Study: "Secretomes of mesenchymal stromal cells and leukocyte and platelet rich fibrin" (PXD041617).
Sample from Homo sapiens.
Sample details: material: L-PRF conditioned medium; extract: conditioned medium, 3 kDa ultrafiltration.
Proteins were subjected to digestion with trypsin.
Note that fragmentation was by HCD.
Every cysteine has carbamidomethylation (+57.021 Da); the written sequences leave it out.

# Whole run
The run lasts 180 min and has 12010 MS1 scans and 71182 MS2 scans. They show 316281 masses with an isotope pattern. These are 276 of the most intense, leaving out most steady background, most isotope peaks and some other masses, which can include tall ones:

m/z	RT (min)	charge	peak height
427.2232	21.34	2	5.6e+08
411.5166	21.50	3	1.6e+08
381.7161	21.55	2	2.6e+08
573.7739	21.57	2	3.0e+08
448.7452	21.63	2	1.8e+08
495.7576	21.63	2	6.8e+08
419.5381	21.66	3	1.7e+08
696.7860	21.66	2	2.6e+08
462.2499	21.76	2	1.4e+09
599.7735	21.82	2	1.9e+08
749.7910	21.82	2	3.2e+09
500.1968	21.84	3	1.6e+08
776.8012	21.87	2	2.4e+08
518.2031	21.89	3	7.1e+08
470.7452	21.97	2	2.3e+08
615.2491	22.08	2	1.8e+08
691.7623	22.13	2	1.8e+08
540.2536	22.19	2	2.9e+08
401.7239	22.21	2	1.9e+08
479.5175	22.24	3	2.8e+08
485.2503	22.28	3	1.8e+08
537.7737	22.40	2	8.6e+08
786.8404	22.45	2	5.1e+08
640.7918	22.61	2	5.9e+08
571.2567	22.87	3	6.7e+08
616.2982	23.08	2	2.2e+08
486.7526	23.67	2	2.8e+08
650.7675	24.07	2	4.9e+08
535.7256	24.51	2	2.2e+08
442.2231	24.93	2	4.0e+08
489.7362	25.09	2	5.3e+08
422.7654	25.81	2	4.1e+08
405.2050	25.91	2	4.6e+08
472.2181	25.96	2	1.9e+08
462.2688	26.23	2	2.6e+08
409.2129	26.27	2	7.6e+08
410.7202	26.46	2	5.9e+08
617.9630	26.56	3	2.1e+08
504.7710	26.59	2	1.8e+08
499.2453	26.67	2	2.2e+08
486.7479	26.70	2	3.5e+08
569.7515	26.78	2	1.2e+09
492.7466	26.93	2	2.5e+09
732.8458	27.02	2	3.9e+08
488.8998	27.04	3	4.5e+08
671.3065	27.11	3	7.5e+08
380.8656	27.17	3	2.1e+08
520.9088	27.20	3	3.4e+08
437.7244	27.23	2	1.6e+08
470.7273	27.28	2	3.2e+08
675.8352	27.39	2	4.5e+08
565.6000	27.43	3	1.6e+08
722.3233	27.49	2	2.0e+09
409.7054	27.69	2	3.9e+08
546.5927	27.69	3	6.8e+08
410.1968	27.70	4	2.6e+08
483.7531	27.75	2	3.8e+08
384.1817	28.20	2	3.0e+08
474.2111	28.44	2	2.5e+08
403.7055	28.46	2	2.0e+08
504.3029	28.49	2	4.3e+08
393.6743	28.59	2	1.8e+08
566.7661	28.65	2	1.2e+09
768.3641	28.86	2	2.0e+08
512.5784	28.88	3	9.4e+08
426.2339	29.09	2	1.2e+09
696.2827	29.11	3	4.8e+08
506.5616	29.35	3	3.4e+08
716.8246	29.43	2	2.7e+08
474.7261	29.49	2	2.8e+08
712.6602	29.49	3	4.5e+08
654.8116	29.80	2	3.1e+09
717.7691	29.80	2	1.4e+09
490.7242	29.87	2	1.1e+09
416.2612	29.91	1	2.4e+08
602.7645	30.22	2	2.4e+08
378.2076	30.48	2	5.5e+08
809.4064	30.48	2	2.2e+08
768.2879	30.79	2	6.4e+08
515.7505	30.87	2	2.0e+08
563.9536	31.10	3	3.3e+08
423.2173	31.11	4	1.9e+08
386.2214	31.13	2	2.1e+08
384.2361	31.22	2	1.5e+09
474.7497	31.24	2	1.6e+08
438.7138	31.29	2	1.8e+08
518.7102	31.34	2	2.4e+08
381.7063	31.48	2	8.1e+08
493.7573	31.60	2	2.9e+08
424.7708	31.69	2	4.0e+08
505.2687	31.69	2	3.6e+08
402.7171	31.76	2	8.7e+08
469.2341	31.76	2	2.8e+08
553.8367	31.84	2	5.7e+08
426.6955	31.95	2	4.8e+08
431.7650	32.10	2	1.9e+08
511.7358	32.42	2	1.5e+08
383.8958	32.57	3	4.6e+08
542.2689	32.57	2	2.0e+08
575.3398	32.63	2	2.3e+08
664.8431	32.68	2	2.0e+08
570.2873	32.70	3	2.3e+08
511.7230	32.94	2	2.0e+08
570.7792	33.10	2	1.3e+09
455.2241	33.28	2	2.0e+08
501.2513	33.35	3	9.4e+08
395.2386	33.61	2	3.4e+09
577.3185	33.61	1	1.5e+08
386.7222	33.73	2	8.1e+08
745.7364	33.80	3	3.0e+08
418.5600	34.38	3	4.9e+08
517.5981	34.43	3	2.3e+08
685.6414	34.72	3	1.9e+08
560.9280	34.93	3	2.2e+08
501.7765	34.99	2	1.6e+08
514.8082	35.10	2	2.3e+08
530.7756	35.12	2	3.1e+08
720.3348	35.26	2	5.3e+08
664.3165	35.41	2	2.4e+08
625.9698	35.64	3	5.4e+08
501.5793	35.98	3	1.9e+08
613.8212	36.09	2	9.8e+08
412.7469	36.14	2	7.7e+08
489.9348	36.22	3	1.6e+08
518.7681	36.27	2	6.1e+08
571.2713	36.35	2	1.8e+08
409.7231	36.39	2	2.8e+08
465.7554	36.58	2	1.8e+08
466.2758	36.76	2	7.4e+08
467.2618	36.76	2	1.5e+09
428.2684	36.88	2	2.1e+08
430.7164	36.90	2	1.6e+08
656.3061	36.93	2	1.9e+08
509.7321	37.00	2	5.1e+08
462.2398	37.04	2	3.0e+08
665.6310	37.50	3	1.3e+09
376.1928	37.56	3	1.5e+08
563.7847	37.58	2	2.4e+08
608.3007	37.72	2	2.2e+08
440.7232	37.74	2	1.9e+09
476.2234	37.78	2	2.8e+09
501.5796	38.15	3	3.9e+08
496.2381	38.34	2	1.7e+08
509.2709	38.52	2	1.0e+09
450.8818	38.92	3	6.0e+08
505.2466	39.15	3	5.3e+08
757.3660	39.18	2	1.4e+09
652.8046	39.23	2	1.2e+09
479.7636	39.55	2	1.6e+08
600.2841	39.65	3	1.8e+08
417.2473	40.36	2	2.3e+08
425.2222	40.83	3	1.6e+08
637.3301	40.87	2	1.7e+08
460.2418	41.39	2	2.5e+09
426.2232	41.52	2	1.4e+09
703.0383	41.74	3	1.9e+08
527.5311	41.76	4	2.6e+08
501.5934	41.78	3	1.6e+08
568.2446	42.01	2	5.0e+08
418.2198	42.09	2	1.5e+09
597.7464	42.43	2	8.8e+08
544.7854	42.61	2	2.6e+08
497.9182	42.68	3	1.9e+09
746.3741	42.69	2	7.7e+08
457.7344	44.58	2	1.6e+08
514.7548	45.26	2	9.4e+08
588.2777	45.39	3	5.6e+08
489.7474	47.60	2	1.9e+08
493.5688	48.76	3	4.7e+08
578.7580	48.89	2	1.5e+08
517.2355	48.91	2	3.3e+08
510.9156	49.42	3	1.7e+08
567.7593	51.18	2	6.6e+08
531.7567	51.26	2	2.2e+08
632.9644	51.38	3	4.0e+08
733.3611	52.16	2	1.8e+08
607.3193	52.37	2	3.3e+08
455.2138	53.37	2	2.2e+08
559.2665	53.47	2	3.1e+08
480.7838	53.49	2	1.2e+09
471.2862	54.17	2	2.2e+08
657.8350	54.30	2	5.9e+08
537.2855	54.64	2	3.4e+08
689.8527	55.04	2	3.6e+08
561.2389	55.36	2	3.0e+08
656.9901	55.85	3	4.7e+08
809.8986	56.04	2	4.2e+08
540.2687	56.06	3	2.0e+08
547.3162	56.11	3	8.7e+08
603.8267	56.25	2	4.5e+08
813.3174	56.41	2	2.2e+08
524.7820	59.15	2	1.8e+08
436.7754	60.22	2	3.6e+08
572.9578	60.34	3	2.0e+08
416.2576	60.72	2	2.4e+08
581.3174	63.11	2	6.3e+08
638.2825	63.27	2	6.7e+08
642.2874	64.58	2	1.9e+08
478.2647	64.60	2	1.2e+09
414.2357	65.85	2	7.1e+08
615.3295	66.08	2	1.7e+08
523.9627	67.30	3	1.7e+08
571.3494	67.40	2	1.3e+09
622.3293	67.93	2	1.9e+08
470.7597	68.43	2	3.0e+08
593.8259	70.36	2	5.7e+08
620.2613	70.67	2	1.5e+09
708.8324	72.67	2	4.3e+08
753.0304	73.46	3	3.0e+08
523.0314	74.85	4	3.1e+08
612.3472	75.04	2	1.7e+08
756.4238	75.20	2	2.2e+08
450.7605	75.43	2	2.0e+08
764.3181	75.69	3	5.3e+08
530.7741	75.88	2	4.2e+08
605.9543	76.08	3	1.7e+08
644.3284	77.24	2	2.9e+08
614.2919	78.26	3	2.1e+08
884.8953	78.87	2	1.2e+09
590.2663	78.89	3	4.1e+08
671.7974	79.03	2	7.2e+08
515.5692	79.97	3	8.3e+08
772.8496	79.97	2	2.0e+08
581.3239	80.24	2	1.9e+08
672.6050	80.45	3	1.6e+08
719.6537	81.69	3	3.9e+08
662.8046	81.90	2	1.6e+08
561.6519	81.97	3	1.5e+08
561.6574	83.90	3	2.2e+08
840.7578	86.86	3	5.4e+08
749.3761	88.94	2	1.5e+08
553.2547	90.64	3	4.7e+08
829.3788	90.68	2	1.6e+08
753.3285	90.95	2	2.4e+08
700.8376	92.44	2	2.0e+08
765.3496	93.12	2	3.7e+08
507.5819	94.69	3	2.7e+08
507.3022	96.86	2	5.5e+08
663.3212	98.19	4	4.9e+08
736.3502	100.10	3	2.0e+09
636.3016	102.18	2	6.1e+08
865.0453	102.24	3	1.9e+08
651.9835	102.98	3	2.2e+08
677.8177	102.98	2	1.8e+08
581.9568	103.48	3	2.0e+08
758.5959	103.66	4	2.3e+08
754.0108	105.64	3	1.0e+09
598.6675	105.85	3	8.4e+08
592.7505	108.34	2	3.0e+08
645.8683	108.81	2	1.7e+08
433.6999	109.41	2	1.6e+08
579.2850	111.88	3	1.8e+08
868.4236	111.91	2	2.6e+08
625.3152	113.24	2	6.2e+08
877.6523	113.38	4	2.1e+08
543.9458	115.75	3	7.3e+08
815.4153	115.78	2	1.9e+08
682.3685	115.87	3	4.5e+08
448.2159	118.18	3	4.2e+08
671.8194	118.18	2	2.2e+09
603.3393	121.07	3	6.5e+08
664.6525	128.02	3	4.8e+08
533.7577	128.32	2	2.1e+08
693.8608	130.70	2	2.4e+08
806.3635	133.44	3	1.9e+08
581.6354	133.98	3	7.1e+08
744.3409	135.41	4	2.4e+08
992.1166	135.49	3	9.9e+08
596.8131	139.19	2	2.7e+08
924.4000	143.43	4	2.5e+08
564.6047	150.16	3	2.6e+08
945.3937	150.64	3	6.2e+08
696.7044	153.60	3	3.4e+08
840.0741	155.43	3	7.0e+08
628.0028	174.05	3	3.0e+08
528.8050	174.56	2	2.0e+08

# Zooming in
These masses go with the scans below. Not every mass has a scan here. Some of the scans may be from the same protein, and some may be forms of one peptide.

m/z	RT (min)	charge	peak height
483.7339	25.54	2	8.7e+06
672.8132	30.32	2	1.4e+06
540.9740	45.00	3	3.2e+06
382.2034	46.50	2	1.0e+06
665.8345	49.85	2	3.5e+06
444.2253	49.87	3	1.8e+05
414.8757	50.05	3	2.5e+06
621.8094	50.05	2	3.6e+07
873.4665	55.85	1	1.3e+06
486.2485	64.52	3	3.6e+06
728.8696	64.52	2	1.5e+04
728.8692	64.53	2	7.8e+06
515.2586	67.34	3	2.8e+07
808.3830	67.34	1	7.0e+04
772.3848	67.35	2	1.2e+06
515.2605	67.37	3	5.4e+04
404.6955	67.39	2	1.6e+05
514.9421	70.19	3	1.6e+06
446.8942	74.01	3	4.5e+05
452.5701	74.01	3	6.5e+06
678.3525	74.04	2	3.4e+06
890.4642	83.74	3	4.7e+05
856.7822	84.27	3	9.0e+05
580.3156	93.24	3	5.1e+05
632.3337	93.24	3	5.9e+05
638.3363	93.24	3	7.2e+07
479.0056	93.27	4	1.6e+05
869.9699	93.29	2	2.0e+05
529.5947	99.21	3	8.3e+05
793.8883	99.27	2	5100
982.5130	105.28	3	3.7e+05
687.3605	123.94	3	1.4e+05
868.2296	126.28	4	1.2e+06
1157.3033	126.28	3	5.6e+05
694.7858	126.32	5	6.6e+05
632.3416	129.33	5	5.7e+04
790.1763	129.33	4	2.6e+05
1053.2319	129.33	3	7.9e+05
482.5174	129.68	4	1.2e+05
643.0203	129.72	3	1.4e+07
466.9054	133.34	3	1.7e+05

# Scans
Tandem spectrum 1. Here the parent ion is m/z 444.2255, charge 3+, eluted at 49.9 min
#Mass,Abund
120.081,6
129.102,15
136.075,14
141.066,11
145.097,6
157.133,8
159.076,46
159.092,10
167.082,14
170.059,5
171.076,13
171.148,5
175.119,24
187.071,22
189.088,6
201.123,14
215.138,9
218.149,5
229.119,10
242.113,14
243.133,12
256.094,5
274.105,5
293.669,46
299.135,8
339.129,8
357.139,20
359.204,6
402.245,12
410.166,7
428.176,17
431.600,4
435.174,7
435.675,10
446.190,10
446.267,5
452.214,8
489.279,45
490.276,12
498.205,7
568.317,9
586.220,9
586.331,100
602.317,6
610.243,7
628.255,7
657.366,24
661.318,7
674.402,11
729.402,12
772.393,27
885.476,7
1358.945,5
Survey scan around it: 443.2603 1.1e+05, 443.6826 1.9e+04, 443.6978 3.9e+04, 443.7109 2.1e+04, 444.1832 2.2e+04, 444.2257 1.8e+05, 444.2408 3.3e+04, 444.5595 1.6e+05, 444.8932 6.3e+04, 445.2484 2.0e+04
Matched peaks: 586.331: y5; 159.076: a2; 293.669: y5++; 489.279: y4; 772.393: y7; 175.119: y1; 657.366: y6; 187.071: b2; 357.139: b4-H2O; 428.176: b5-H2O; 201.123: internal ID-CO; 171.076: internal ST-H2O; 402.245: y3; 446.190: b5; 229.119: internal ID; 568.317: y5-H2O; 299.135: internal PSN; 885.476: y8; 189.088: internal ST; 274.105: b3; 256.094: b3-H2O
Rank 1: DASTAIDAPSNLR 99%

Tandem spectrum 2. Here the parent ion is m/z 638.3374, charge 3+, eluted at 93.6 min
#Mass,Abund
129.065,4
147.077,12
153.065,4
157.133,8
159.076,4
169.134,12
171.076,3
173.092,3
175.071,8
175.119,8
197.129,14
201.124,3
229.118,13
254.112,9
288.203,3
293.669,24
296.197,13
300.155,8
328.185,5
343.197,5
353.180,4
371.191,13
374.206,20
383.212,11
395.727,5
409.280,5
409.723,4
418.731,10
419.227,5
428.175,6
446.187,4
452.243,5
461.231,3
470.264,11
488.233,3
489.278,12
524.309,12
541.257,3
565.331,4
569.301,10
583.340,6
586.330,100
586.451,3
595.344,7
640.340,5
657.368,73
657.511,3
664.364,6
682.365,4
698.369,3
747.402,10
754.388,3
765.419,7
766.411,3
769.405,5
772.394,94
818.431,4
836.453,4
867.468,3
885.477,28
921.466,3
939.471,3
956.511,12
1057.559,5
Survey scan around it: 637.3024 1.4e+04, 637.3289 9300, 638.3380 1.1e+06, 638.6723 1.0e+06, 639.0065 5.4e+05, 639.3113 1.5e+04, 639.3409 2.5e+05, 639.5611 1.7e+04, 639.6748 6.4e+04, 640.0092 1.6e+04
Relative to scan 1, the neutral mass is about 582.34 Da heavier. Shared peaks include that scan's y1, y4, y5, y5++, y6, y7 and y8. Shifted by that mass: that scan's b2 to 769.405 (b8 here).
Matched peaks: 586.330: y5; 772.394: y7; 657.368: y6; 885.477: y8; 293.669: y5++; 197.129: internal PV; 296.197: internal PVV; 229.118: internal ID; 371.191: b4; 524.309: internal PVVID; 169.134: internal PV-CO; 489.278: y4; 956.511: y9; 147.077: a2; 470.264: b5; 569.301: y5-NH3; 254.112: b3-H2O; 175.071: b2; 300.155: internal IDA; 175.119: y1; 595.344: internal PVVIDA; 583.340: b6; 409.280: internal PVVI; 1057.559: y10; 640.340: y6-NH3; 769.405: b8; 328.185: internal VID; 343.197: a4; 565.331: b6-H2O; 353.180: b4-H2O; 159.076: internal AS; 939.471: b10-H2O; 867.468: y8-H2O; 288.203: y2; 698.369: b7; 173.092: internal TA; 754.388: y7-H2O; 201.124: internal ID-CO
Rank 1: SSPVVIDASTAIDAPSNLR 99%

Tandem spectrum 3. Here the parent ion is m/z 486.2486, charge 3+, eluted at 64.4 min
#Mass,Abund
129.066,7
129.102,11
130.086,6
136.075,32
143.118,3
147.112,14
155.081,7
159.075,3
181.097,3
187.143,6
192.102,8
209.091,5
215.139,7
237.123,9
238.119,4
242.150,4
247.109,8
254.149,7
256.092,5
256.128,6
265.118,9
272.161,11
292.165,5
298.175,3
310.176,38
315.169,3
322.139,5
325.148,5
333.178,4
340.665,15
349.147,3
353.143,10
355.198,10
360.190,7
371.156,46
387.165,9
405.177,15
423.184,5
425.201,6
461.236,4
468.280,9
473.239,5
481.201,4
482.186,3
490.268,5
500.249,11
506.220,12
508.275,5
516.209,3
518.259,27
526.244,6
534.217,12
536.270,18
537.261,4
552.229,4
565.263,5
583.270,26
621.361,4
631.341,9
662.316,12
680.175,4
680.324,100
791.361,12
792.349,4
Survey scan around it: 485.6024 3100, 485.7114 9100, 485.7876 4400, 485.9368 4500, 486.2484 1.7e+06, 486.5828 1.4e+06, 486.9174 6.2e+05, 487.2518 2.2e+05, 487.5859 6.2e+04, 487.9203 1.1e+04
Matched peaks: 680.324: y6; 371.156: internal PGTD; 310.176: y2; 136.075: immonium Y; 518.259: b5-H2O; 583.270: y5; 536.270: b5; 340.665: y6++; 147.112: y1; 791.361: y7-NH3; 534.217: internal PGTDY; 662.316: y6-H2O; 272.161: internal ITG; 129.102: y1-H2O; 631.341: b6-H2O; 237.123: a2; 265.118: b2; 247.109: b2-H2O; 155.081: internal PG; 254.149: internal ITG-H2O; 215.139: internal TI; 360.190: b3-H2O; 256.128: internal PGT; 526.244: y4; 187.143: internal TI-CO; 130.086: y1-NH3; 425.201: y3; 508.275: a5; 292.165: y2-H2O; 565.263: y5-H2O; 461.236: y8++; 238.119: internal PGT-H2O; 242.150: internal LQ; 159.075: internal TG
Rank 1: YTITGLQPGTDYK 99%

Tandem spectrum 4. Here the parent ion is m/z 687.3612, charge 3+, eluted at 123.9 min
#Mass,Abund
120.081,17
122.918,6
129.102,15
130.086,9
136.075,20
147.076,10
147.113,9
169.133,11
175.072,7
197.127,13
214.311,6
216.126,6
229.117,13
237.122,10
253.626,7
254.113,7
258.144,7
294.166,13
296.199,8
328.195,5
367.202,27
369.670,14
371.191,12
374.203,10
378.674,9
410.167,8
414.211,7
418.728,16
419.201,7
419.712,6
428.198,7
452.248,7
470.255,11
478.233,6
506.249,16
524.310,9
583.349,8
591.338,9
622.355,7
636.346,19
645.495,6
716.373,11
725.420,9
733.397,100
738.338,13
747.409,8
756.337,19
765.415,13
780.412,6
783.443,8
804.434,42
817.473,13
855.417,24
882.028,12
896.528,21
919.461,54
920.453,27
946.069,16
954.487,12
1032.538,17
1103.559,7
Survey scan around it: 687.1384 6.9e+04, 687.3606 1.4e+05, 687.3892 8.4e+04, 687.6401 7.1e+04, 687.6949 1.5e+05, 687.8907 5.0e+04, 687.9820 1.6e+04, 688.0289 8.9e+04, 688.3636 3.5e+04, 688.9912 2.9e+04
Relative to scan 2, the neutral mass is about 147.07 Da heavier. The peaks in common include that scan's b2, b4, b5 and b6. Shifted by that mass, divided by the ion's charge: that scan's y4 to 636.346 (y5 here), y5 to 733.397 (y6 here), y5++ to 367.202 (y6++ here), y6 to 804.434 (y7 here), y7 to 919.461 (y8 here).
Matched peaks: 733.397: y6; 919.461: y8; 804.434: y7; 367.202: y6++; 636.346: y5; 120.081: immonium F; 1032.538: y9; 197.127: internal PV; 229.117: internal ID; 371.191: b4; 470.255: b5; 716.373: y6-NH3; 169.133: internal PV-CO; 147.076: a2; 524.310: internal PVVID; 583.349: b6; 254.113: b3-H2O; 175.072: b2; 452.248: b5-H2O
Rank 1: SSPVVIDASTAIDAPSNLRF 90%

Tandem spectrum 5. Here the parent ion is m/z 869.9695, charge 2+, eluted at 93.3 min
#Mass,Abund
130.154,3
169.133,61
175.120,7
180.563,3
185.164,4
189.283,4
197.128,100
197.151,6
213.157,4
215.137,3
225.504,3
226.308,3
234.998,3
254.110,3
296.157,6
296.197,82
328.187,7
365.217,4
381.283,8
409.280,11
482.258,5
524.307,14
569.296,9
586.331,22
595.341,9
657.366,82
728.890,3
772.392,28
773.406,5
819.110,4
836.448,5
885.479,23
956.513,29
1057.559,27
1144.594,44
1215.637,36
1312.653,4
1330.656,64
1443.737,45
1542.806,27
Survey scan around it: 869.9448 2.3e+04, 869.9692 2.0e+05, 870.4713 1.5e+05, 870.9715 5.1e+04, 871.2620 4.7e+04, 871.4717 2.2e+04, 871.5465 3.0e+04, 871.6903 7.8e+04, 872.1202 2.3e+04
Relative to scan 2, this peptide measures about 174.07 Da lighter. Shared peaks include that scan's y1, y5, y6, y7, y8, y9 and y10. Moved by the same mass: scan 2's b4 to 197.128 (b2 here), b5 to 296.197 (b3 here), b6 to 409.280 (b4 here), b7 to 524.307 (b5 here), b8 to 595.341 (b6 here).
Matched peaks: 197.128: b2; 657.366: y6; 296.197: b3; 1330.656: y13; 169.133: a2; 1443.737: y14; 1144.594: y11; 1215.637: y12; 956.513: y9; 772.392: y7; 1057.559: y10; 1542.806: y15; 885.479: y8; 586.331: y5; 524.307: b5; 409.280: b4; 595.341: b6; 381.283: a4; 175.120: y1; 328.187: internal VID; 836.448: b9-H2O; 1312.653: y13-H2O; 185.164: internal VI-CO; 213.157: internal VI
Rank 1: PVVIDASTAIDAPSNLR 99%

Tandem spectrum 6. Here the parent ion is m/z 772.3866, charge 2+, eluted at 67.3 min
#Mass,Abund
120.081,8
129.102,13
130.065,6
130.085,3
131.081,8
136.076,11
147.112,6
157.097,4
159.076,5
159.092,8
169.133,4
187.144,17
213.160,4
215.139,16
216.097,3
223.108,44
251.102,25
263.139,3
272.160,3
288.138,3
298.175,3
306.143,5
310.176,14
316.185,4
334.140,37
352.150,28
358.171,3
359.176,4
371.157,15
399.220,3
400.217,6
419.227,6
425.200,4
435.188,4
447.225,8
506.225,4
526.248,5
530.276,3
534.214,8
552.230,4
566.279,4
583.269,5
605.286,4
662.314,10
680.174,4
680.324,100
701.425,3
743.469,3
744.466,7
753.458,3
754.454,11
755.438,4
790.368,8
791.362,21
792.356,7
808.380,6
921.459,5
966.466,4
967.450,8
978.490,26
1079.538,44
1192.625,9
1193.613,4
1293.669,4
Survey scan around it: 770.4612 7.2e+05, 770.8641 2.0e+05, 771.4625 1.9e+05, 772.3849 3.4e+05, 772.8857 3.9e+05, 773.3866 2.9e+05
Against scan 3, the neutral mass is about 87.03 Da heavier. Recurring here: scan 3's y1, y2, y3, y4, y5 and y6. Moved by the same mass: scan 3's b2 to 352.150 (b3 here).
Matched peaks: 680.324: y6; 1079.538: y10; 223.108: a2; 334.140: b3-H2O; 352.150: b3; 978.490: y9; 251.102: b2; 791.362: y7-NH3; 187.144: internal TI-CO; 215.139: internal TI; 371.157: internal PGTD; 310.176: y2; 129.102: y1-H2O; 136.076: immonium Y; 662.314: y6-H2O; 1192.625: y11; 790.368: y7-H2O; 447.225: b4-H2O; 131.081: internal TG-CO; 808.380: y7; 147.112: y1; 400.217: internal TGLQ; 159.076: internal TG; 526.248: y4; 921.459: y8; 583.269: y5; 1293.669: y12; 605.286: b6-H2O; 316.185: internal TIT; 425.200: y3; 566.279: b5; 298.175: internal TIT-H2O; 130.085: y1-NH3; 272.160: internal ITG
Rank 1: SYTITGLQPGTDYK 99%

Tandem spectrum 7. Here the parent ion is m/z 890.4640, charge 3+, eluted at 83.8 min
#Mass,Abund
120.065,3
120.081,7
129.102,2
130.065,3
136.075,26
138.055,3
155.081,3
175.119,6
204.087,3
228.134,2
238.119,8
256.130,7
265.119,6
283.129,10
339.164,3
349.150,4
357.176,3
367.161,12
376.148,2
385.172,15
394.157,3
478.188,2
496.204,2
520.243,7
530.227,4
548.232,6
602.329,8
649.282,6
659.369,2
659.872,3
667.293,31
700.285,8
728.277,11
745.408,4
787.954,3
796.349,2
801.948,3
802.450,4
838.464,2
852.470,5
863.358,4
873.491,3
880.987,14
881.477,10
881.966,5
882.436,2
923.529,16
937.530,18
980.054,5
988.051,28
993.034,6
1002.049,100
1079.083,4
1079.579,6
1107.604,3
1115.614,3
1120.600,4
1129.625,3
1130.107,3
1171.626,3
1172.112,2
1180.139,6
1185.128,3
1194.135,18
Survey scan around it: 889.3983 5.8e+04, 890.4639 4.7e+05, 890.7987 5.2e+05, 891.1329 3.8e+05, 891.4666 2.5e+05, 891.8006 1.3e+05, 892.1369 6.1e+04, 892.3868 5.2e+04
Matched peaks: 1002.049: b19++; 667.293: y6; 136.075: immonium Y; 1194.135: b23++; 937.530: b18++; 385.172: internal EPGT; 880.987: b17++; 283.129: y2; 238.119: internal PGT-H2O; 256.130: internal PGT; 548.232: internal PGTEY; 649.282: y6-H2O; 1079.579: b21++ iso1; 993.034: b19-H2O++; 265.119: y2-H2O; 852.470: b16++; 802.450: b15++ iso1; 1120.600: b22-H2O++; 1079.083: b21++; 745.408: b14++; 120.065: y1; 659.872: b12++ iso1; 1185.128: b23-H2O++; 155.081: internal PG; 394.157: y3-H2O; 1129.625: b22++; 801.948: b15++; 659.369: b12++; 796.349: y7
Rank 1: EVVPRPRPGVTEATITGLEPGTEYT 90%

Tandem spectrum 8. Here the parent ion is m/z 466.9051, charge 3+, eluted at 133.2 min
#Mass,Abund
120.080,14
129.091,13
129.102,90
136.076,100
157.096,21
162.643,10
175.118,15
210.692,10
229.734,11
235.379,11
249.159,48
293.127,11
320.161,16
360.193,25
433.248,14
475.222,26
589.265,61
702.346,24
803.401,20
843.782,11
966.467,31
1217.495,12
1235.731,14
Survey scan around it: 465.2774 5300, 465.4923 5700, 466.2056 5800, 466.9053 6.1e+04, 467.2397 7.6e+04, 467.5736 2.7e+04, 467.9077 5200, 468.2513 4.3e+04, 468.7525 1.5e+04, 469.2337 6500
Matched peaks: 136.076: immonium Y; 129.102: a1; 589.265: y5; 966.467: y8; 475.222: y4; 360.193: y3; 702.346: y6; 157.096: b1; 803.401: y7; 320.161: b2; 175.118: y1; 433.248: b3
Rank 1: [Carbamyl]-IYLYTLNDNAR 85%

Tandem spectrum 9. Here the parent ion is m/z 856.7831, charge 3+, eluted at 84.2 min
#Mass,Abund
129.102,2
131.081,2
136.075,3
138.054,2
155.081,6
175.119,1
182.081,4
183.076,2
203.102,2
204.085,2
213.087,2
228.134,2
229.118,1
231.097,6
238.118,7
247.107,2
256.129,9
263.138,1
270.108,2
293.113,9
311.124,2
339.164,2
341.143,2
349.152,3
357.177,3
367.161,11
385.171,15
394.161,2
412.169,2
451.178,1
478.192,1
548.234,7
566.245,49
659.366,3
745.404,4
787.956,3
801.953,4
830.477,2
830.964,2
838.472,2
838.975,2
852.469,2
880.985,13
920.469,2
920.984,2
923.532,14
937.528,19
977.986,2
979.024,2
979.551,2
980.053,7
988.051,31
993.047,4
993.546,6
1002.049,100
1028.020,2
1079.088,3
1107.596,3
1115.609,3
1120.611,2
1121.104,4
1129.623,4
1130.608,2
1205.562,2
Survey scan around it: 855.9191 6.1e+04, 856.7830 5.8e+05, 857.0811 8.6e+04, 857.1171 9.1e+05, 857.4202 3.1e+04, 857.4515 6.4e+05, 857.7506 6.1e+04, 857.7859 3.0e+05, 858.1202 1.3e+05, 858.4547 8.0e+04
Against scan 7, this peptide measures about 101.04 Da lighter. Recurring here: that scan's b12++, b14++, b15++, b16++, b17++, b18++, b19++ and b21++. Shifted by that mass: scan 7's y2 to 182.081 (y1 here), y6 to 566.245 (y5 here).
Matched peaks: 1002.049: b19++; 566.245: y5; 937.528: b18++; 385.171: internal EPGT; 880.985: b17++; 293.113: y2-H2O; 256.129: internal PGT; 548.234: y5-H2O; 238.118: internal PGT-H2O; 155.081: internal PG; 993.546: b19-H2O++ iso1; 231.097: internal TE; 801.953: b15++; 182.081: y1; 745.404: b14++; 1121.104: b22-NH3++; 993.047: b19-H2O++; 136.075: immonium Y; 659.366: b12++; 1079.088: b21++; 1120.611: b22-H2O++; 852.469: b16++; 311.124: y2; 213.087: internal TE-H2O; 203.102: internal TE-CO; 394.161: y3-H2O; 412.169: y3; 229.118: b2; 451.178: y4-H2O
Rank 1: EVVPRPRPGVTEATITGLEPGTEY 90%

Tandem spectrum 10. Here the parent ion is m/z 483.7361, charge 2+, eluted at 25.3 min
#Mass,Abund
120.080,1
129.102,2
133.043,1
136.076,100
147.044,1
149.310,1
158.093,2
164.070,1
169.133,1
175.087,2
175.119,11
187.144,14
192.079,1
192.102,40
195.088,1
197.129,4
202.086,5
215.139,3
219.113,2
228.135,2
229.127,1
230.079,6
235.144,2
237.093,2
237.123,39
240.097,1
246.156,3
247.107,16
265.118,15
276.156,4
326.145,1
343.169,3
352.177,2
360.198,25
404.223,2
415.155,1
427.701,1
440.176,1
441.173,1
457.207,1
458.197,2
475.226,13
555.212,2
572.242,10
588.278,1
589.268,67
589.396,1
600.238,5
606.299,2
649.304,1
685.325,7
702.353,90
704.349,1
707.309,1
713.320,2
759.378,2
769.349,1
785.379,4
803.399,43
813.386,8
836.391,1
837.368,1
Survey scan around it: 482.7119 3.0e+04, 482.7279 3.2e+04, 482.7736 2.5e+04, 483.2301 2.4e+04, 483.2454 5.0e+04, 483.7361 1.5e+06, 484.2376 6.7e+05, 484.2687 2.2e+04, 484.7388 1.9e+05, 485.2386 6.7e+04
Compared with scan 8, the neutral mass is about 432.24 Da lighter. The peaks in common include scan 8's y1, y3, y4, y5, y6 and y7.
Matched peaks: 136.076: immonium Y; 702.353: y6; 589.268: y5; 803.399: y7; 237.123: a2; 360.198: y3; 247.107: b2-H2O; 265.118: b2; 187.144: internal TL-CO; 475.226: y4; 175.119: y1; 572.242: y5-NH3; 685.325: y6-NH3; 230.079: internal ND; 197.129: internal TL-H2O; 246.156: y2; 343.169: y3-NH3; 215.139: internal TL; 458.197: y4-NH3; 158.093: y1-NH3; 228.135: internal LN; 457.207: internal LNDN; 415.155: internal NDNA; 229.127: y2-NH3
Rank 1: YTLNDNAR 99%

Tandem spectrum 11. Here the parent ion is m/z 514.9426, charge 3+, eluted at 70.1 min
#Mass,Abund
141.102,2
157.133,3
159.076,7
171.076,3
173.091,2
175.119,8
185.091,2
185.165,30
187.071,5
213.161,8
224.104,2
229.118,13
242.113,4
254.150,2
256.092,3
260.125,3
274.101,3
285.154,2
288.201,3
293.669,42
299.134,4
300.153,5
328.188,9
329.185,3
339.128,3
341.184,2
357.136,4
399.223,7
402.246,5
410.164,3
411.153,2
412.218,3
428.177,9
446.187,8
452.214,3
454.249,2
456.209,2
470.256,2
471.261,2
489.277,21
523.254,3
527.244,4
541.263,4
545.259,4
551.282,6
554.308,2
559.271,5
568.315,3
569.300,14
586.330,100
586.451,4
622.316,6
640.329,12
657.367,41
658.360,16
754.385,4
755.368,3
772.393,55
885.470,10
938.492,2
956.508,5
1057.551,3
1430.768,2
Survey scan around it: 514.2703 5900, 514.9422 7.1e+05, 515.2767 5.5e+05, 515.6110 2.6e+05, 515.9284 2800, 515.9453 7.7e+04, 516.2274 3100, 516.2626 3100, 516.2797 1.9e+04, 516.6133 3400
Relative to scan 5, this peptide measures about 196.12 Da lighter. Recurring here: scan 5's y1, y5, y6, y7, y8, y9 and y10. Moved by the same mass: scan 5's b4 to 213.161 (b2 here), b5 to 328.188 (b3 here), b6 to 399.223 (b4 here).
Matched peaks: 586.330: y5; 772.393: y7; 293.669: y5++; 657.367: y6; 185.165: a2; 489.277: y4; 569.300: b6-H2O; 229.118: internal ID; 640.329: b7-H2O; 885.470: y8; 328.188: b3; 175.119: y1; 213.161: b2; 159.076: internal AS; 399.223: b4; 402.246: y3; 956.508: y9; 187.071: internal DA; 300.153: internal IDA; 242.113: internal AST-H2O; 754.385: y7-H2O; 299.134: internal PSN; 288.201: y2; 568.315: y5-H2O; 256.092: internal DAS-H2O; 329.185: y6++; 412.218: internal PSNL; 1057.551: y10; 260.125: internal AST; 274.101: internal DAS; 755.368: y7-NH3; 185.091: internal PS; 173.091: internal TA; 471.261: y4-H2O; 470.256: y9-NH3++; 938.492: y9-H2O; 285.154: y5-NH3++
Rank 1: VIDASTAIDAPSNLR 99%

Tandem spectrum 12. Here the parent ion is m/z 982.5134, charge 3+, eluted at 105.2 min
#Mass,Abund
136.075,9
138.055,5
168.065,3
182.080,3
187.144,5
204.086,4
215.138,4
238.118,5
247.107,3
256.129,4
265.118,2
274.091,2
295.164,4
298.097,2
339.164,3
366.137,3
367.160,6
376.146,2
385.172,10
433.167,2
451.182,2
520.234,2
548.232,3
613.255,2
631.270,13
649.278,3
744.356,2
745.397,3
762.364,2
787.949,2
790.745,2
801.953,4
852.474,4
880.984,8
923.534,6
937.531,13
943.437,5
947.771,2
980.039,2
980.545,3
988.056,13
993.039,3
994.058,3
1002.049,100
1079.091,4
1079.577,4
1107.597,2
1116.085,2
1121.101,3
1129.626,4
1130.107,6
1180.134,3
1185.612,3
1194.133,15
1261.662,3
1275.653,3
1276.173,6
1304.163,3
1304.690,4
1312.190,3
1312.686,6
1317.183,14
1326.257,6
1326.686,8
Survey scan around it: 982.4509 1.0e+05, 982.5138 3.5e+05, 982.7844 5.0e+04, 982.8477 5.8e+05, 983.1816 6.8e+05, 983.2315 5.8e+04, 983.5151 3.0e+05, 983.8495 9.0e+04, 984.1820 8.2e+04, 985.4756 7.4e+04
Against scan 7, the neutral mass is about 276.15 Da heavier. Recurring here: scan 7's b15++, b16++, b17++, b18++, b19++, b21++, b22++ and b23++. Shifted by that mass: scan 7's y6 to 943.437 (y8 here).
Matched peaks: 1002.049: b19++; 1194.133: b23++; 1317.183: b25-H2O++; 937.531: b18++; 385.172: internal EPGT; 136.075: immonium Y; 880.984: b17++; 238.118: internal PGT-H2O; 187.144: internal TI-CO; 943.437: y8; 852.474: b16++; 1129.626: b22++; 801.953: b15++; 256.129: internal PGT; 1079.091: b21++; 215.138: internal TI; 295.164: y2; 649.278: internal PGTEYT; 548.232: internal PGTEY; 993.039: b19-H2O++; 247.107: internal YT-H2O; 1121.101: b22-NH3++; 182.080: y1; 1185.612: b23-NH3++; 1275.653: b24++; 745.397: b14++; 265.118: internal YT; 451.182: internal GTEY
Rank 1: EVVPRPRPGVTEATITGLEPGTEYTIY 90%

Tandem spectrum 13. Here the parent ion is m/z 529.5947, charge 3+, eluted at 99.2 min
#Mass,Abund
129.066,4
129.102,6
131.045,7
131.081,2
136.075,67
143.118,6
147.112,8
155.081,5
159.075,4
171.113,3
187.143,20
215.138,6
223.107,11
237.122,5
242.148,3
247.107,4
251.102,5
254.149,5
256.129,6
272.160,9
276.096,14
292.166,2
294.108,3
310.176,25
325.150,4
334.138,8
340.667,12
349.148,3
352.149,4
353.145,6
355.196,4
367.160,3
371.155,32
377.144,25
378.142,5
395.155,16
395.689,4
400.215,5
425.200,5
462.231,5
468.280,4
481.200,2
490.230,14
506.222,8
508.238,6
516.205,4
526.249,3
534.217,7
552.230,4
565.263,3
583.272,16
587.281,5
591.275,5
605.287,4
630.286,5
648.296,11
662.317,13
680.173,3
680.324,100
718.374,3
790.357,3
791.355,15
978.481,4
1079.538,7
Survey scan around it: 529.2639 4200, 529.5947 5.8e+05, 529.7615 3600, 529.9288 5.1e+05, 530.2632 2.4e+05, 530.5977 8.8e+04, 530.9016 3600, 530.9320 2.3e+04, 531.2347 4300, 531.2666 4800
Compared with scan 6, this peptide measures about 43.00 Da heavier. The peaks in common include scan 6's y1, y2, y3, y4, y5, y6, y9 and y10. Shifted by that mass: scan 6's b2 to 294.108, b3 to 395.155.
Matched peaks: 680.324: y6; 136.075: immonium Y; 371.155: internal PGTD; 377.144: b3-H2O; 310.176: y2; 187.143: internal TI-CO; 395.155: b3; 583.272: y5; 791.355: y7-NH3; 490.230: b4-H2O; 276.096: b2-H2O; 662.317: y6-H2O; 340.667: y6++; 648.296: b6-H2O; 272.160: internal ITG; 147.112: y1; 534.217: internal PGTDY; 131.045: b1; 1079.538: y10; 508.238: b4; 256.129: internal PGT; 215.138: internal TI; 143.118: internal GL-CO; 129.102: y1-H2O; 254.149: internal ITG-H2O; 425.200: y3; 591.275: b5-H2O; 400.215: internal TGLQ; 155.081: internal PG; 395.689: y7-H2O++; 978.481: y9; 159.075: internal TG; 171.113: internal GL; 526.249: y4; 242.148: internal LQ; 565.263: y5-H2O; 367.160: a3; 294.108: b2; 292.166: y2-H2O; 131.081: internal TG-CO
Rank 1: [Carbamyl]-SYTITGLQPGTDYK 90%

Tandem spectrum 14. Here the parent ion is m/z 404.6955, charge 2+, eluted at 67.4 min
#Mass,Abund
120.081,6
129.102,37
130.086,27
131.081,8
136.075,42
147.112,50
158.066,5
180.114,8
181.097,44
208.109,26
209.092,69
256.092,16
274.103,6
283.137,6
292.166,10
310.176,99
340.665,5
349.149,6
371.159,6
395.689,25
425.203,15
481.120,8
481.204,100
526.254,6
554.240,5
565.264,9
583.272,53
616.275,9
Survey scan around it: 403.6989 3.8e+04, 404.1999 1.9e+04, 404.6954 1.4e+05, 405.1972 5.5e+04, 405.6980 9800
Compared with scan 3, the neutral mass is about 648.35 Da lighter. Recurring here: scan 3's y1, y2, y3, y4, y5 and y6++.
Matched peaks: 481.204: b5-H2O; 310.176: y2; 209.092: b2-NH3; 583.272: y5; 147.112: y1; 136.075: immonium Y; 129.102: y1-H2O; 130.086: y1-NH3; 208.109: b2-H2O; 395.689: precursor-H2O++; 256.092: internal GTD-H2O; 425.203: y3; 292.166: y2-H2O; 565.264: y5-H2O; 274.103: internal GTD; 283.137: b3; 526.254: y4; 340.665: y6++
Rank 1: QPGTDYK 99%

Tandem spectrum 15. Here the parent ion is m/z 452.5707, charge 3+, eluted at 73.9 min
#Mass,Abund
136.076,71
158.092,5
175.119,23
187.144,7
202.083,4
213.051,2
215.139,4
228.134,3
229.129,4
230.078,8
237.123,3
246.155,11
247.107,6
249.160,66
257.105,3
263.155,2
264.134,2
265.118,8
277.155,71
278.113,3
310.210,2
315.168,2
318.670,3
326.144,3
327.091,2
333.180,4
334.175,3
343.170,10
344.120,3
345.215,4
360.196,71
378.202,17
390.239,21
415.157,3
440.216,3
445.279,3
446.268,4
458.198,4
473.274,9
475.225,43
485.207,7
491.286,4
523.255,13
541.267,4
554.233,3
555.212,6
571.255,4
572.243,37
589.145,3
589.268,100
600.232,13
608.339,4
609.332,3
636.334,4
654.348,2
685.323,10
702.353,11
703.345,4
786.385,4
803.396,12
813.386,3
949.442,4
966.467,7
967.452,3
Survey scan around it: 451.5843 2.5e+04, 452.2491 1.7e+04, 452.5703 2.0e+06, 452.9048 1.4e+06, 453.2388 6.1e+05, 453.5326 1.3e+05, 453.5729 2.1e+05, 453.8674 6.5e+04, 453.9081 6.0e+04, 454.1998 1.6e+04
Compared with scan 8, this peptide measures about 43.00 Da lighter. Recurring here: scan 8's y1, y3, y4, y5, y6, y7 and y8. Moved by the same mass: scan 8's b2 to 277.155, b3 to 390.239.
Matched peaks: 589.268: y5; 277.155: b2; 360.196: y3; 136.076: immonium Y; 249.160: a2; 475.225: y4; 572.243: y5-NH3; 175.119: y1; 390.239: b3; 378.202: internal LYT; 803.396: y7; 702.353: y6; 246.155: y2; 685.323: y6-NH3; 343.170: y3-NH3; 230.078: internal ND; 265.118: internal YT; 187.144: internal TL-CO; 966.467: y8; 247.107: internal YT-H2O; 158.092: y1-NH3; 229.129: y2-NH3; 636.334: b5-H2O; 458.198: y4-NH3; 949.442: y8-NH3; 215.139: internal TL; 541.267: internal YLYT; 571.255: y5-H2O; 491.286: internal LYTL; 202.083: internal ND-CO; 440.216: internal YLY; 237.123: internal YT-CO; 228.134: internal LN; 344.120: internal NDN; 415.157: internal NDNA; 654.348: b5
Rank 1: IYLYTLNDNAR 99%

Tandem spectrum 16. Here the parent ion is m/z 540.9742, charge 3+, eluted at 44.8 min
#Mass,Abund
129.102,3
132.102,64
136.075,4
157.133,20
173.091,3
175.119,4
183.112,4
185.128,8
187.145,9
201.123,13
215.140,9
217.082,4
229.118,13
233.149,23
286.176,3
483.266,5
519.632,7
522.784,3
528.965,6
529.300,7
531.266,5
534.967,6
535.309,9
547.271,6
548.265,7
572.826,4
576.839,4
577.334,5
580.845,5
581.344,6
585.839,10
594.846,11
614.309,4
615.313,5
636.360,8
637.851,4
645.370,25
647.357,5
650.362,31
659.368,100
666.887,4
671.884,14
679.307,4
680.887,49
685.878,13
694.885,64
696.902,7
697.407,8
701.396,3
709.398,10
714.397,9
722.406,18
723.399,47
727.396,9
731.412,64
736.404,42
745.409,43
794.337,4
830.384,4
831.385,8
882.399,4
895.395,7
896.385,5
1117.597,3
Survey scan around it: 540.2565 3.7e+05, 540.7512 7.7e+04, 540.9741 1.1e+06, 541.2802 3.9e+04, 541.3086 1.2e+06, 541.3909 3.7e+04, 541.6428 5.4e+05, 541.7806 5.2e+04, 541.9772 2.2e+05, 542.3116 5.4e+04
Relative to scan 9, this peptide measures about 947.43 Da lighter. Recurring here: scan 9's b2, b12++ and b14++.
Matched peaks: 659.368: b12++; 132.102: y1; 694.885: b13++; 745.409: b14++; 736.404: b14-H2O++; 650.362: b12-H2O++; 233.149: y2; 685.878: b13-H2O++; 201.123: a2; 229.118: b2; 594.846: b11++; 585.839: b11-H2O++; 215.140: y2-H2O; 697.407: y13++ iso1; 696.902: y13++; 581.344: b5; 534.967: precursor-H2O+++; 173.091: internal AT; 286.176: y3-H2O
Rank 1: EVVPRPRPGVTEATI 99%

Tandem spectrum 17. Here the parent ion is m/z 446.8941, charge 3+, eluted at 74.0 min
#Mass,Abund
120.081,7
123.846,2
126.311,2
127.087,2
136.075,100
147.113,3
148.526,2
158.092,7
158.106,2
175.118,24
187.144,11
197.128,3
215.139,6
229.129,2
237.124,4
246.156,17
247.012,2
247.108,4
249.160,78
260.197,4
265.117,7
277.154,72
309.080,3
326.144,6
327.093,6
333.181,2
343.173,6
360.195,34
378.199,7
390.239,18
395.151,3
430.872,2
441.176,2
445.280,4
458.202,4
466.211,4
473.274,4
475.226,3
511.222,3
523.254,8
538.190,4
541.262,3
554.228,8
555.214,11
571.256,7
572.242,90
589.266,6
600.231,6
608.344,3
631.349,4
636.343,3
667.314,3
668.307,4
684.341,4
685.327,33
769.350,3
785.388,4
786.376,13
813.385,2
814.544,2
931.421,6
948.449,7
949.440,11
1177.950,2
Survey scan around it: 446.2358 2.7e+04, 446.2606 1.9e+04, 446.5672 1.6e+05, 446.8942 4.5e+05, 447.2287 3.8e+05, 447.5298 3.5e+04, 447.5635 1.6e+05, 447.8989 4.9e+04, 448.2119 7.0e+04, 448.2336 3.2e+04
Relative to scan 15, the neutral mass is about 17.03 Da lighter. The peaks in common include scan 15's b2, b3, y1 and y2. Shifted by that mass: scan 15's y3 to 343.173, y4 to 458.202, y5 to 572.242, y6 to 685.327, y7 to 786.376.
Matched peaks: 136.075: immonium Y; 572.242: y5; 249.160: a2; 277.154: b2; 685.327: y6; 175.118: y1; 390.239: b3; 246.156: y2; 786.376: y7; 949.440: y8; 555.214: y5-NH3; 187.144: internal TL-CO; 523.254: y9-NH3++; 554.228: y5-H2O; 265.117: internal YT; 158.092: y1-NH3; 931.421: y8-H2O; 343.173: y3; 327.093: internal NDN[Ammonia-loss]; 326.144: y3-NH3; 215.139: internal TL; 247.108: internal YT-H2O; 458.202: y4; 668.307: y6-NH3; 237.124: internal YT-CO; 475.226: y8++; 197.128: internal TL-H2O; 541.262: internal YLYT; 769.350: y7-NH3; 667.314: y6-H2O; 636.343: b5-H2O; 229.129: y2-NH3; 441.176: y4-NH3
Rank 1: IYLYTLNDN[Ammonia-loss]AR 70%

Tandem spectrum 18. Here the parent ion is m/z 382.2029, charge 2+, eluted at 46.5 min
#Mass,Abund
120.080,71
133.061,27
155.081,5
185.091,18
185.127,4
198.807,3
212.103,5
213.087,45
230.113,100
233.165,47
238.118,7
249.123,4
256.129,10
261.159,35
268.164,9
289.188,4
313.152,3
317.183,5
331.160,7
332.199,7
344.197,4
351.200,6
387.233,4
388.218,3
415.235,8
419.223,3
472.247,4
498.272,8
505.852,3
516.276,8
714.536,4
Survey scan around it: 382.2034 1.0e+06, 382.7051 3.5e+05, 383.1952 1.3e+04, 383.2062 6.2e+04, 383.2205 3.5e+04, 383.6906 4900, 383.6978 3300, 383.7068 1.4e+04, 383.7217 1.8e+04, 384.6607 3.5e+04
Matched peaks: 230.113: y2; 120.080: immonium F; 233.165: a2; 213.087: y2-NH3; 261.159: b2; 133.061: y1; 516.276: b5-H2O; 415.235: b4-H2O; 332.199: b3; 331.160: y3; 212.103: y2-H2O; 185.127: internal LA; 313.152: y3-H2O
Rank 1: FLATTPN 98%

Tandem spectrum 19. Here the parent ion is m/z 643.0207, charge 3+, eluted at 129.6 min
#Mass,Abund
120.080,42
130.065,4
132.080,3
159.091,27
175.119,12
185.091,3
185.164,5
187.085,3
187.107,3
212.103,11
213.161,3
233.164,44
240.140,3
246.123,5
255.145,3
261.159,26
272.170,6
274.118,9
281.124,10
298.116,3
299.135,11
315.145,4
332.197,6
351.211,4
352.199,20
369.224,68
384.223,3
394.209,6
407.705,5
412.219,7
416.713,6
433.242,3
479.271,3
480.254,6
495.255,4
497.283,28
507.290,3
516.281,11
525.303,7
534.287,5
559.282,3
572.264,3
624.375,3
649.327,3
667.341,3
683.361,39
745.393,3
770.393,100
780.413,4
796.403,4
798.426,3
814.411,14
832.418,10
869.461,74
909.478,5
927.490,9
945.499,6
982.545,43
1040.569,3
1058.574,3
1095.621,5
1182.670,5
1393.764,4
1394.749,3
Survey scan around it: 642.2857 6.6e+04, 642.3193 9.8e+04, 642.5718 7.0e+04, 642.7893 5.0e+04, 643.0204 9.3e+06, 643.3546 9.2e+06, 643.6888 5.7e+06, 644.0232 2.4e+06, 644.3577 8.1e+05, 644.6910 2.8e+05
Relative to scan 18, the neutral mass is about 1163.65 Da heavier. The peaks in common include that scan's b2 and b3. Moved by the same mass: that scan's y2 to 1393.764 (y12 here).
Matched peaks: 770.393: y6; 869.461: y7; 369.224: y3; 233.164: a2; 982.545: y8; 120.080: immonium F; 683.361: y5; 497.283: y4; 159.091: immonium W; 261.159: b2; 352.199: y3-NH3; 814.411: b8-H2O; 175.119: y1; 299.135: internal PNS; 212.103: internal PN; 516.281: b5-H2O; 832.418: b8; 281.124: internal PNS-H2O; 927.490: b9-H2O; 274.118: internal SW; 412.219: internal PNSL; 525.303: internal PNSLL; 332.197: b3; 945.499: b9; 480.254: y4-NH3; 272.170: y2; 185.164: internal LV-CO; 534.287: b5; 1095.621: y9; 1182.670: y10; 246.123: internal SW-CO; 1393.764: y12; 351.211: y3-H2O; 315.145: internal WQ; 255.145: y2-NH3; 479.271: y4-H2O; 798.426: y14++; 1040.569: b10-H2O; 745.393: b7; 1058.574: b10; 187.107: internal VS; 213.161: internal LV; 433.242: b4
Rank 1: FLATTPNSLLVSWQPPR 99%

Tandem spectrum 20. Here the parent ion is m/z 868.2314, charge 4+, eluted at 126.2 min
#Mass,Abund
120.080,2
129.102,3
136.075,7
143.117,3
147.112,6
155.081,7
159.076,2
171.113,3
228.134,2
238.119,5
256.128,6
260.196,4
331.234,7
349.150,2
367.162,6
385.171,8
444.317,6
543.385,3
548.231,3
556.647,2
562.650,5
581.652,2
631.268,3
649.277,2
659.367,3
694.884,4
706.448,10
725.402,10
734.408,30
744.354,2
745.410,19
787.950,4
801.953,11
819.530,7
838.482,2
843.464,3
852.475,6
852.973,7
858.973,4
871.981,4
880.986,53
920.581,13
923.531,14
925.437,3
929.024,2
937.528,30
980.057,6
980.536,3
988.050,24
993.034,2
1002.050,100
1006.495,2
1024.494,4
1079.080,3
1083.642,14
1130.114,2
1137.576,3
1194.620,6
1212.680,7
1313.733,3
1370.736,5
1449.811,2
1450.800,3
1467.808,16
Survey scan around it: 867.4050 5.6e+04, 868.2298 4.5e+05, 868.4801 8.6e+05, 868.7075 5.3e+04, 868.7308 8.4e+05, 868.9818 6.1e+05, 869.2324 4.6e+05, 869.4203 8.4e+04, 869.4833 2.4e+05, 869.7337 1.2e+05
Against scan 12, this peptide measures about 524.38 Da heavier. The peaks in common include scan 12's b14++, b15++, b16++, b17++, b18++, b19++ and b21++. Moved by the same mass: scan 12's y1 to 706.448 (y6 here), y2 to 819.530 (y7 here), y8 to 1467.808 (y13 here).
Matched peaks: 1002.050: b19++; 880.986: b17++; 734.408: y13++; 937.528: b18++; 745.410: b14++; 1467.808: y13; 1083.642: y9; 920.581: y8; 801.953: b15++; 725.402: y13-H2O++; 706.448: y6; 385.171: internal EPGT; 155.081: internal PG; 136.075: immonium Y; 331.234: y3; 852.973: b16++ iso1; 819.530: y7; 1212.680: y10; 444.317: y4; 147.112: y1; 256.128: internal PGT; 852.475: b16++; 238.119: internal PGT-H2O; 871.981: b17-H2O++; 260.196: y2; 694.884: b13++; 543.385: y5; 659.367: b12++; 1313.733: y11; 171.113: internal GL; 143.117: internal GL-CO; 129.102: y1-H2O; 548.231: internal PGTEY; 843.464: b16-H2O++; 1079.080: b21++; 993.034: b19-H2O++; 159.076: internal TG
Rank 1: EVVPRPRPGVTEATITGLEPGTEYTIYVIALK 99%

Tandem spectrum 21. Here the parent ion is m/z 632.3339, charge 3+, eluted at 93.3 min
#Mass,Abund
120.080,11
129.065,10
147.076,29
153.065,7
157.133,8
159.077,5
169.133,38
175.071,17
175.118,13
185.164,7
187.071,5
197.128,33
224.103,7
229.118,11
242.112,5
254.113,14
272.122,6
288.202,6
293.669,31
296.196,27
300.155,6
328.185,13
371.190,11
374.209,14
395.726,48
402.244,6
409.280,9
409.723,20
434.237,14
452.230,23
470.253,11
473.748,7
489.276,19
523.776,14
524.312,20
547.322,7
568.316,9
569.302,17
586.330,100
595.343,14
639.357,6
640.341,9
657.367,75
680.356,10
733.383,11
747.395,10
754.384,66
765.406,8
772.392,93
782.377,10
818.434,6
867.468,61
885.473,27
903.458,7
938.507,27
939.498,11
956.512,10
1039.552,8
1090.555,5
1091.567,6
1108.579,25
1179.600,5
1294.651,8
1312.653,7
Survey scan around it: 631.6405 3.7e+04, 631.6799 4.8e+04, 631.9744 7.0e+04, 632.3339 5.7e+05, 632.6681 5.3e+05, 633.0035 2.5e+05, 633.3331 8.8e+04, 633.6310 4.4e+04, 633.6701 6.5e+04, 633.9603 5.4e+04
Matched peaks: no assignments
Rank 1: unidentified

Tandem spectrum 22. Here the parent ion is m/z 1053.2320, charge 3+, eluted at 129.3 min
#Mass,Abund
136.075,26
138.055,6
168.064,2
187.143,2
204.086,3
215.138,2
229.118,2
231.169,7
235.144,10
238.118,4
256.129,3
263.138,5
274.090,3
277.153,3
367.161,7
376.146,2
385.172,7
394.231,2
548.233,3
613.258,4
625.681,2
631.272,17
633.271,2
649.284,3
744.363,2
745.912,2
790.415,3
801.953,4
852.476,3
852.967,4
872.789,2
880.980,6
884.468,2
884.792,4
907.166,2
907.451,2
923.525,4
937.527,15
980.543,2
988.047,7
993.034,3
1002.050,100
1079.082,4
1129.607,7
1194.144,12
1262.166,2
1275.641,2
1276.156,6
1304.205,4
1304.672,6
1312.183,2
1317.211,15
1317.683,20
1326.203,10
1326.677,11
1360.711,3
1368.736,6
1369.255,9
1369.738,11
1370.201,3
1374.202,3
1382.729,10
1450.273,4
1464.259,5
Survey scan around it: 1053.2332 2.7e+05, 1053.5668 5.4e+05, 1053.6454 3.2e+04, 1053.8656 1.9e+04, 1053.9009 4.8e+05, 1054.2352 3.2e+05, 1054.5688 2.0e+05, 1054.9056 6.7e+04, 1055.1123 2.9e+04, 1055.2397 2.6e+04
Against scan 12, the neutral mass is about 212.16 Da heavier. Recurring here: scan 12's b15++, b16++, b17++, b18++, b19++, b21++, b22++ and b23++. Shifted by that mass: scan 12's y1 to 394.231 (y3 here).
Matched peaks: 1002.050: b19++; 136.075: immonium Y; 1317.683: b25-NH3++; 937.527: b18++; 1194.144: b23++; 1382.729: b26++; 1326.203: b25++; 235.144: internal YV-CO; 385.172: internal EPGT; 1129.607: b22++; 231.169: y2; 880.980: b17++; 1464.259: b27++; 263.138: internal YV; 801.953: b15++; 238.118: internal PGT-H2O; 1079.082: b21++; 852.476: b16++; 256.129: internal PGT; 993.034: b19-H2O++; 649.284: internal PGTEYT; 277.153: internal IY; 1374.202: b26-NH3++; 548.233: internal PGTEY; 215.138: internal TI; 229.118: b2; 394.231: y3; 187.143: internal TI-CO
Rank 1: EVVPRPRPGVTEATITGLEPGTEYTIYVI 90%

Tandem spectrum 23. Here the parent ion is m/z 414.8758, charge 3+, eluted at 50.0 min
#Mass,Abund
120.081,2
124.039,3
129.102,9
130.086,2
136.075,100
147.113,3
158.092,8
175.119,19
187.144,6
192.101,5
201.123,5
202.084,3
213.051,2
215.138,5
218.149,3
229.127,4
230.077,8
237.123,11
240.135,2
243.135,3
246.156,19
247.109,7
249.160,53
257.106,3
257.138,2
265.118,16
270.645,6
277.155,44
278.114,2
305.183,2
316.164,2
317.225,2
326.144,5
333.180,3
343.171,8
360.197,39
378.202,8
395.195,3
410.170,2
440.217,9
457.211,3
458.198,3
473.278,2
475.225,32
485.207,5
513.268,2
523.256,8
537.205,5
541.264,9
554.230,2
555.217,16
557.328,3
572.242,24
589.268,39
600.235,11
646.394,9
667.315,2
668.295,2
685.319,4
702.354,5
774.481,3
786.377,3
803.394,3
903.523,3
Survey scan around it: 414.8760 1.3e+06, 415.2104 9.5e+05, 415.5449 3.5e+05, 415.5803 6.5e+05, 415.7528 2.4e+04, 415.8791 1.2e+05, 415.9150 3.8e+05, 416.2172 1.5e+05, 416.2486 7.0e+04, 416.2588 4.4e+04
Compared with scan 15, the neutral mass is about 113.08 Da lighter. The peaks in common include scan 15's y1, y2, y3, y4, y5, y6 and y7. Moved by the same mass: that scan's b3 to 277.155 (b2 here), b5 to 541.264 (b4 here).
Matched peaks: 136.075: immonium Y; 249.160: a2; 277.155: b2; 589.268: y5; 360.197: y3; 475.225: y4; 572.242: y5-NH3; 175.119: y1; 246.156: y2; 265.118: internal YT; 237.123: internal YT-CO; 541.264: b4; 440.217: b3; 523.256: b4-H2O; 343.171: y3-NH3; 230.077: internal ND; 378.202: internal LYT; 158.092: y1-NH3; 247.109: internal YT-H2O; 187.144: internal TL-CO; 215.138: internal TL; 702.354: y6; 685.319: y6-NH3; 229.127: y2-NH3; 803.394: y7; 458.198: y4-NH3; 786.377: y7-NH3; 457.211: y4-H2O; 513.268: a4
Rank 1: YLYTLNDNAR 99%

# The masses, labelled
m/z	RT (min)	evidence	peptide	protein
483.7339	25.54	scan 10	YTLNDNAR	FN1
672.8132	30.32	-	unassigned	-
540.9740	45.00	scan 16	EVVPRPRPGVTEATI	FN1
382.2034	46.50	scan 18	FLATTPN	FN1
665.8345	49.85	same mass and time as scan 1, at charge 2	DASTAIDAPSNLR	FN1
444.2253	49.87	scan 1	DASTAIDAPSNLR	FN1
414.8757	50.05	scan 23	YLYTLNDNAR	FN1
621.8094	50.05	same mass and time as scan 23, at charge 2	YLYTLNDNAR	FN1
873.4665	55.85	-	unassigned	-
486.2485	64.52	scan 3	YTITGLQPGTDYK	FN1
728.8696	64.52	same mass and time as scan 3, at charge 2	YTITGLQPGTDYK	FN1
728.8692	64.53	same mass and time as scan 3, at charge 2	YTITGLQPGTDYK	FN1
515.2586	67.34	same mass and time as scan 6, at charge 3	SYTITGLQPGTDYK	FN1
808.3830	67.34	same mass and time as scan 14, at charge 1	QPGTDYK	FN1
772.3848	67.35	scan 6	SYTITGLQPGTDYK	FN1
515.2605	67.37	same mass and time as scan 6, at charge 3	SYTITGLQPGTDYK	FN1
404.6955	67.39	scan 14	QPGTDYK	FN1
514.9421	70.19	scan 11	VIDASTAIDAPSNLR	FN1
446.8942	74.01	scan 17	IYLYTLNDN[Ammonia-loss]AR (uncertain)	FN1, if the peptide is right
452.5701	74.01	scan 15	IYLYTLNDNAR	FN1
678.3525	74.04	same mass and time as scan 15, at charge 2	IYLYTLNDNAR	FN1
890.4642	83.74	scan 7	EVVPRPRPGVTEATITGLEPGTEYT	FN1
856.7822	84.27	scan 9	EVVPRPRPGVTEATITGLEPGTEY	FN1
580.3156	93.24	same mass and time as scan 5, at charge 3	PVVIDASTAIDAPSNLR	FN1
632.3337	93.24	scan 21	unassigned	-
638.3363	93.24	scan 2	SSPVVIDASTAIDAPSNLR	FN1
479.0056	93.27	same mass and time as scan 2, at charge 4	SSPVVIDASTAIDAPSNLR	FN1
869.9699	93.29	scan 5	PVVIDASTAIDAPSNLR	FN1
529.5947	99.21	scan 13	[Carbamyl]-SYTITGLQPGTDYK	FN1
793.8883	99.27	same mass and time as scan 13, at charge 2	[Carbamyl]-SYTITGLQPGTDYK	FN1
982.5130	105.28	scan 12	EVVPRPRPGVTEATITGLEPGTEYTIY	FN1
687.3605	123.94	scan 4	SSPVVIDASTAIDAPSNLRF	FN1
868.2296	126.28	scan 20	EVVPRPRPGVTEATITGLEPGTEYTIYVIALK	FN1
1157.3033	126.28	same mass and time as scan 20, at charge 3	EVVPRPRPGVTEATITGLEPGTEYTIYVIALK	FN1
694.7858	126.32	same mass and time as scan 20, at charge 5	EVVPRPRPGVTEATITGLEPGTEYTIYVIALK	FN1
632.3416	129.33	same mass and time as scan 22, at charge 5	EVVPRPRPGVTEATITGLEPGTEYTIYVI	FN1
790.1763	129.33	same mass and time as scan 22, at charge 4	EVVPRPRPGVTEATITGLEPGTEYTIYVI	FN1
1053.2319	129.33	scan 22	EVVPRPRPGVTEATITGLEPGTEYTIYVI	FN1
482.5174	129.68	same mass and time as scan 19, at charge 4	FLATTPNSLLVSWQPPR	FN1
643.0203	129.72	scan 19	FLATTPNSLLVSWQPPR	FN1
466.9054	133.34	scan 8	[Carbamyl]-IYLYTLNDNAR	FN1

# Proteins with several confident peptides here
- Scans 1, 2, 3, 4, 5, 6, 7, 8, 9, 10, 11, 12, 13, 14, 15, 16, 18, 19, 20, 22 and 23: 19 peptides of Fibronectin (FN1, P02751). These scans cover residues 1958-2018 and 2037-2068 of its 2477 residues. Scan 17 may belong here too.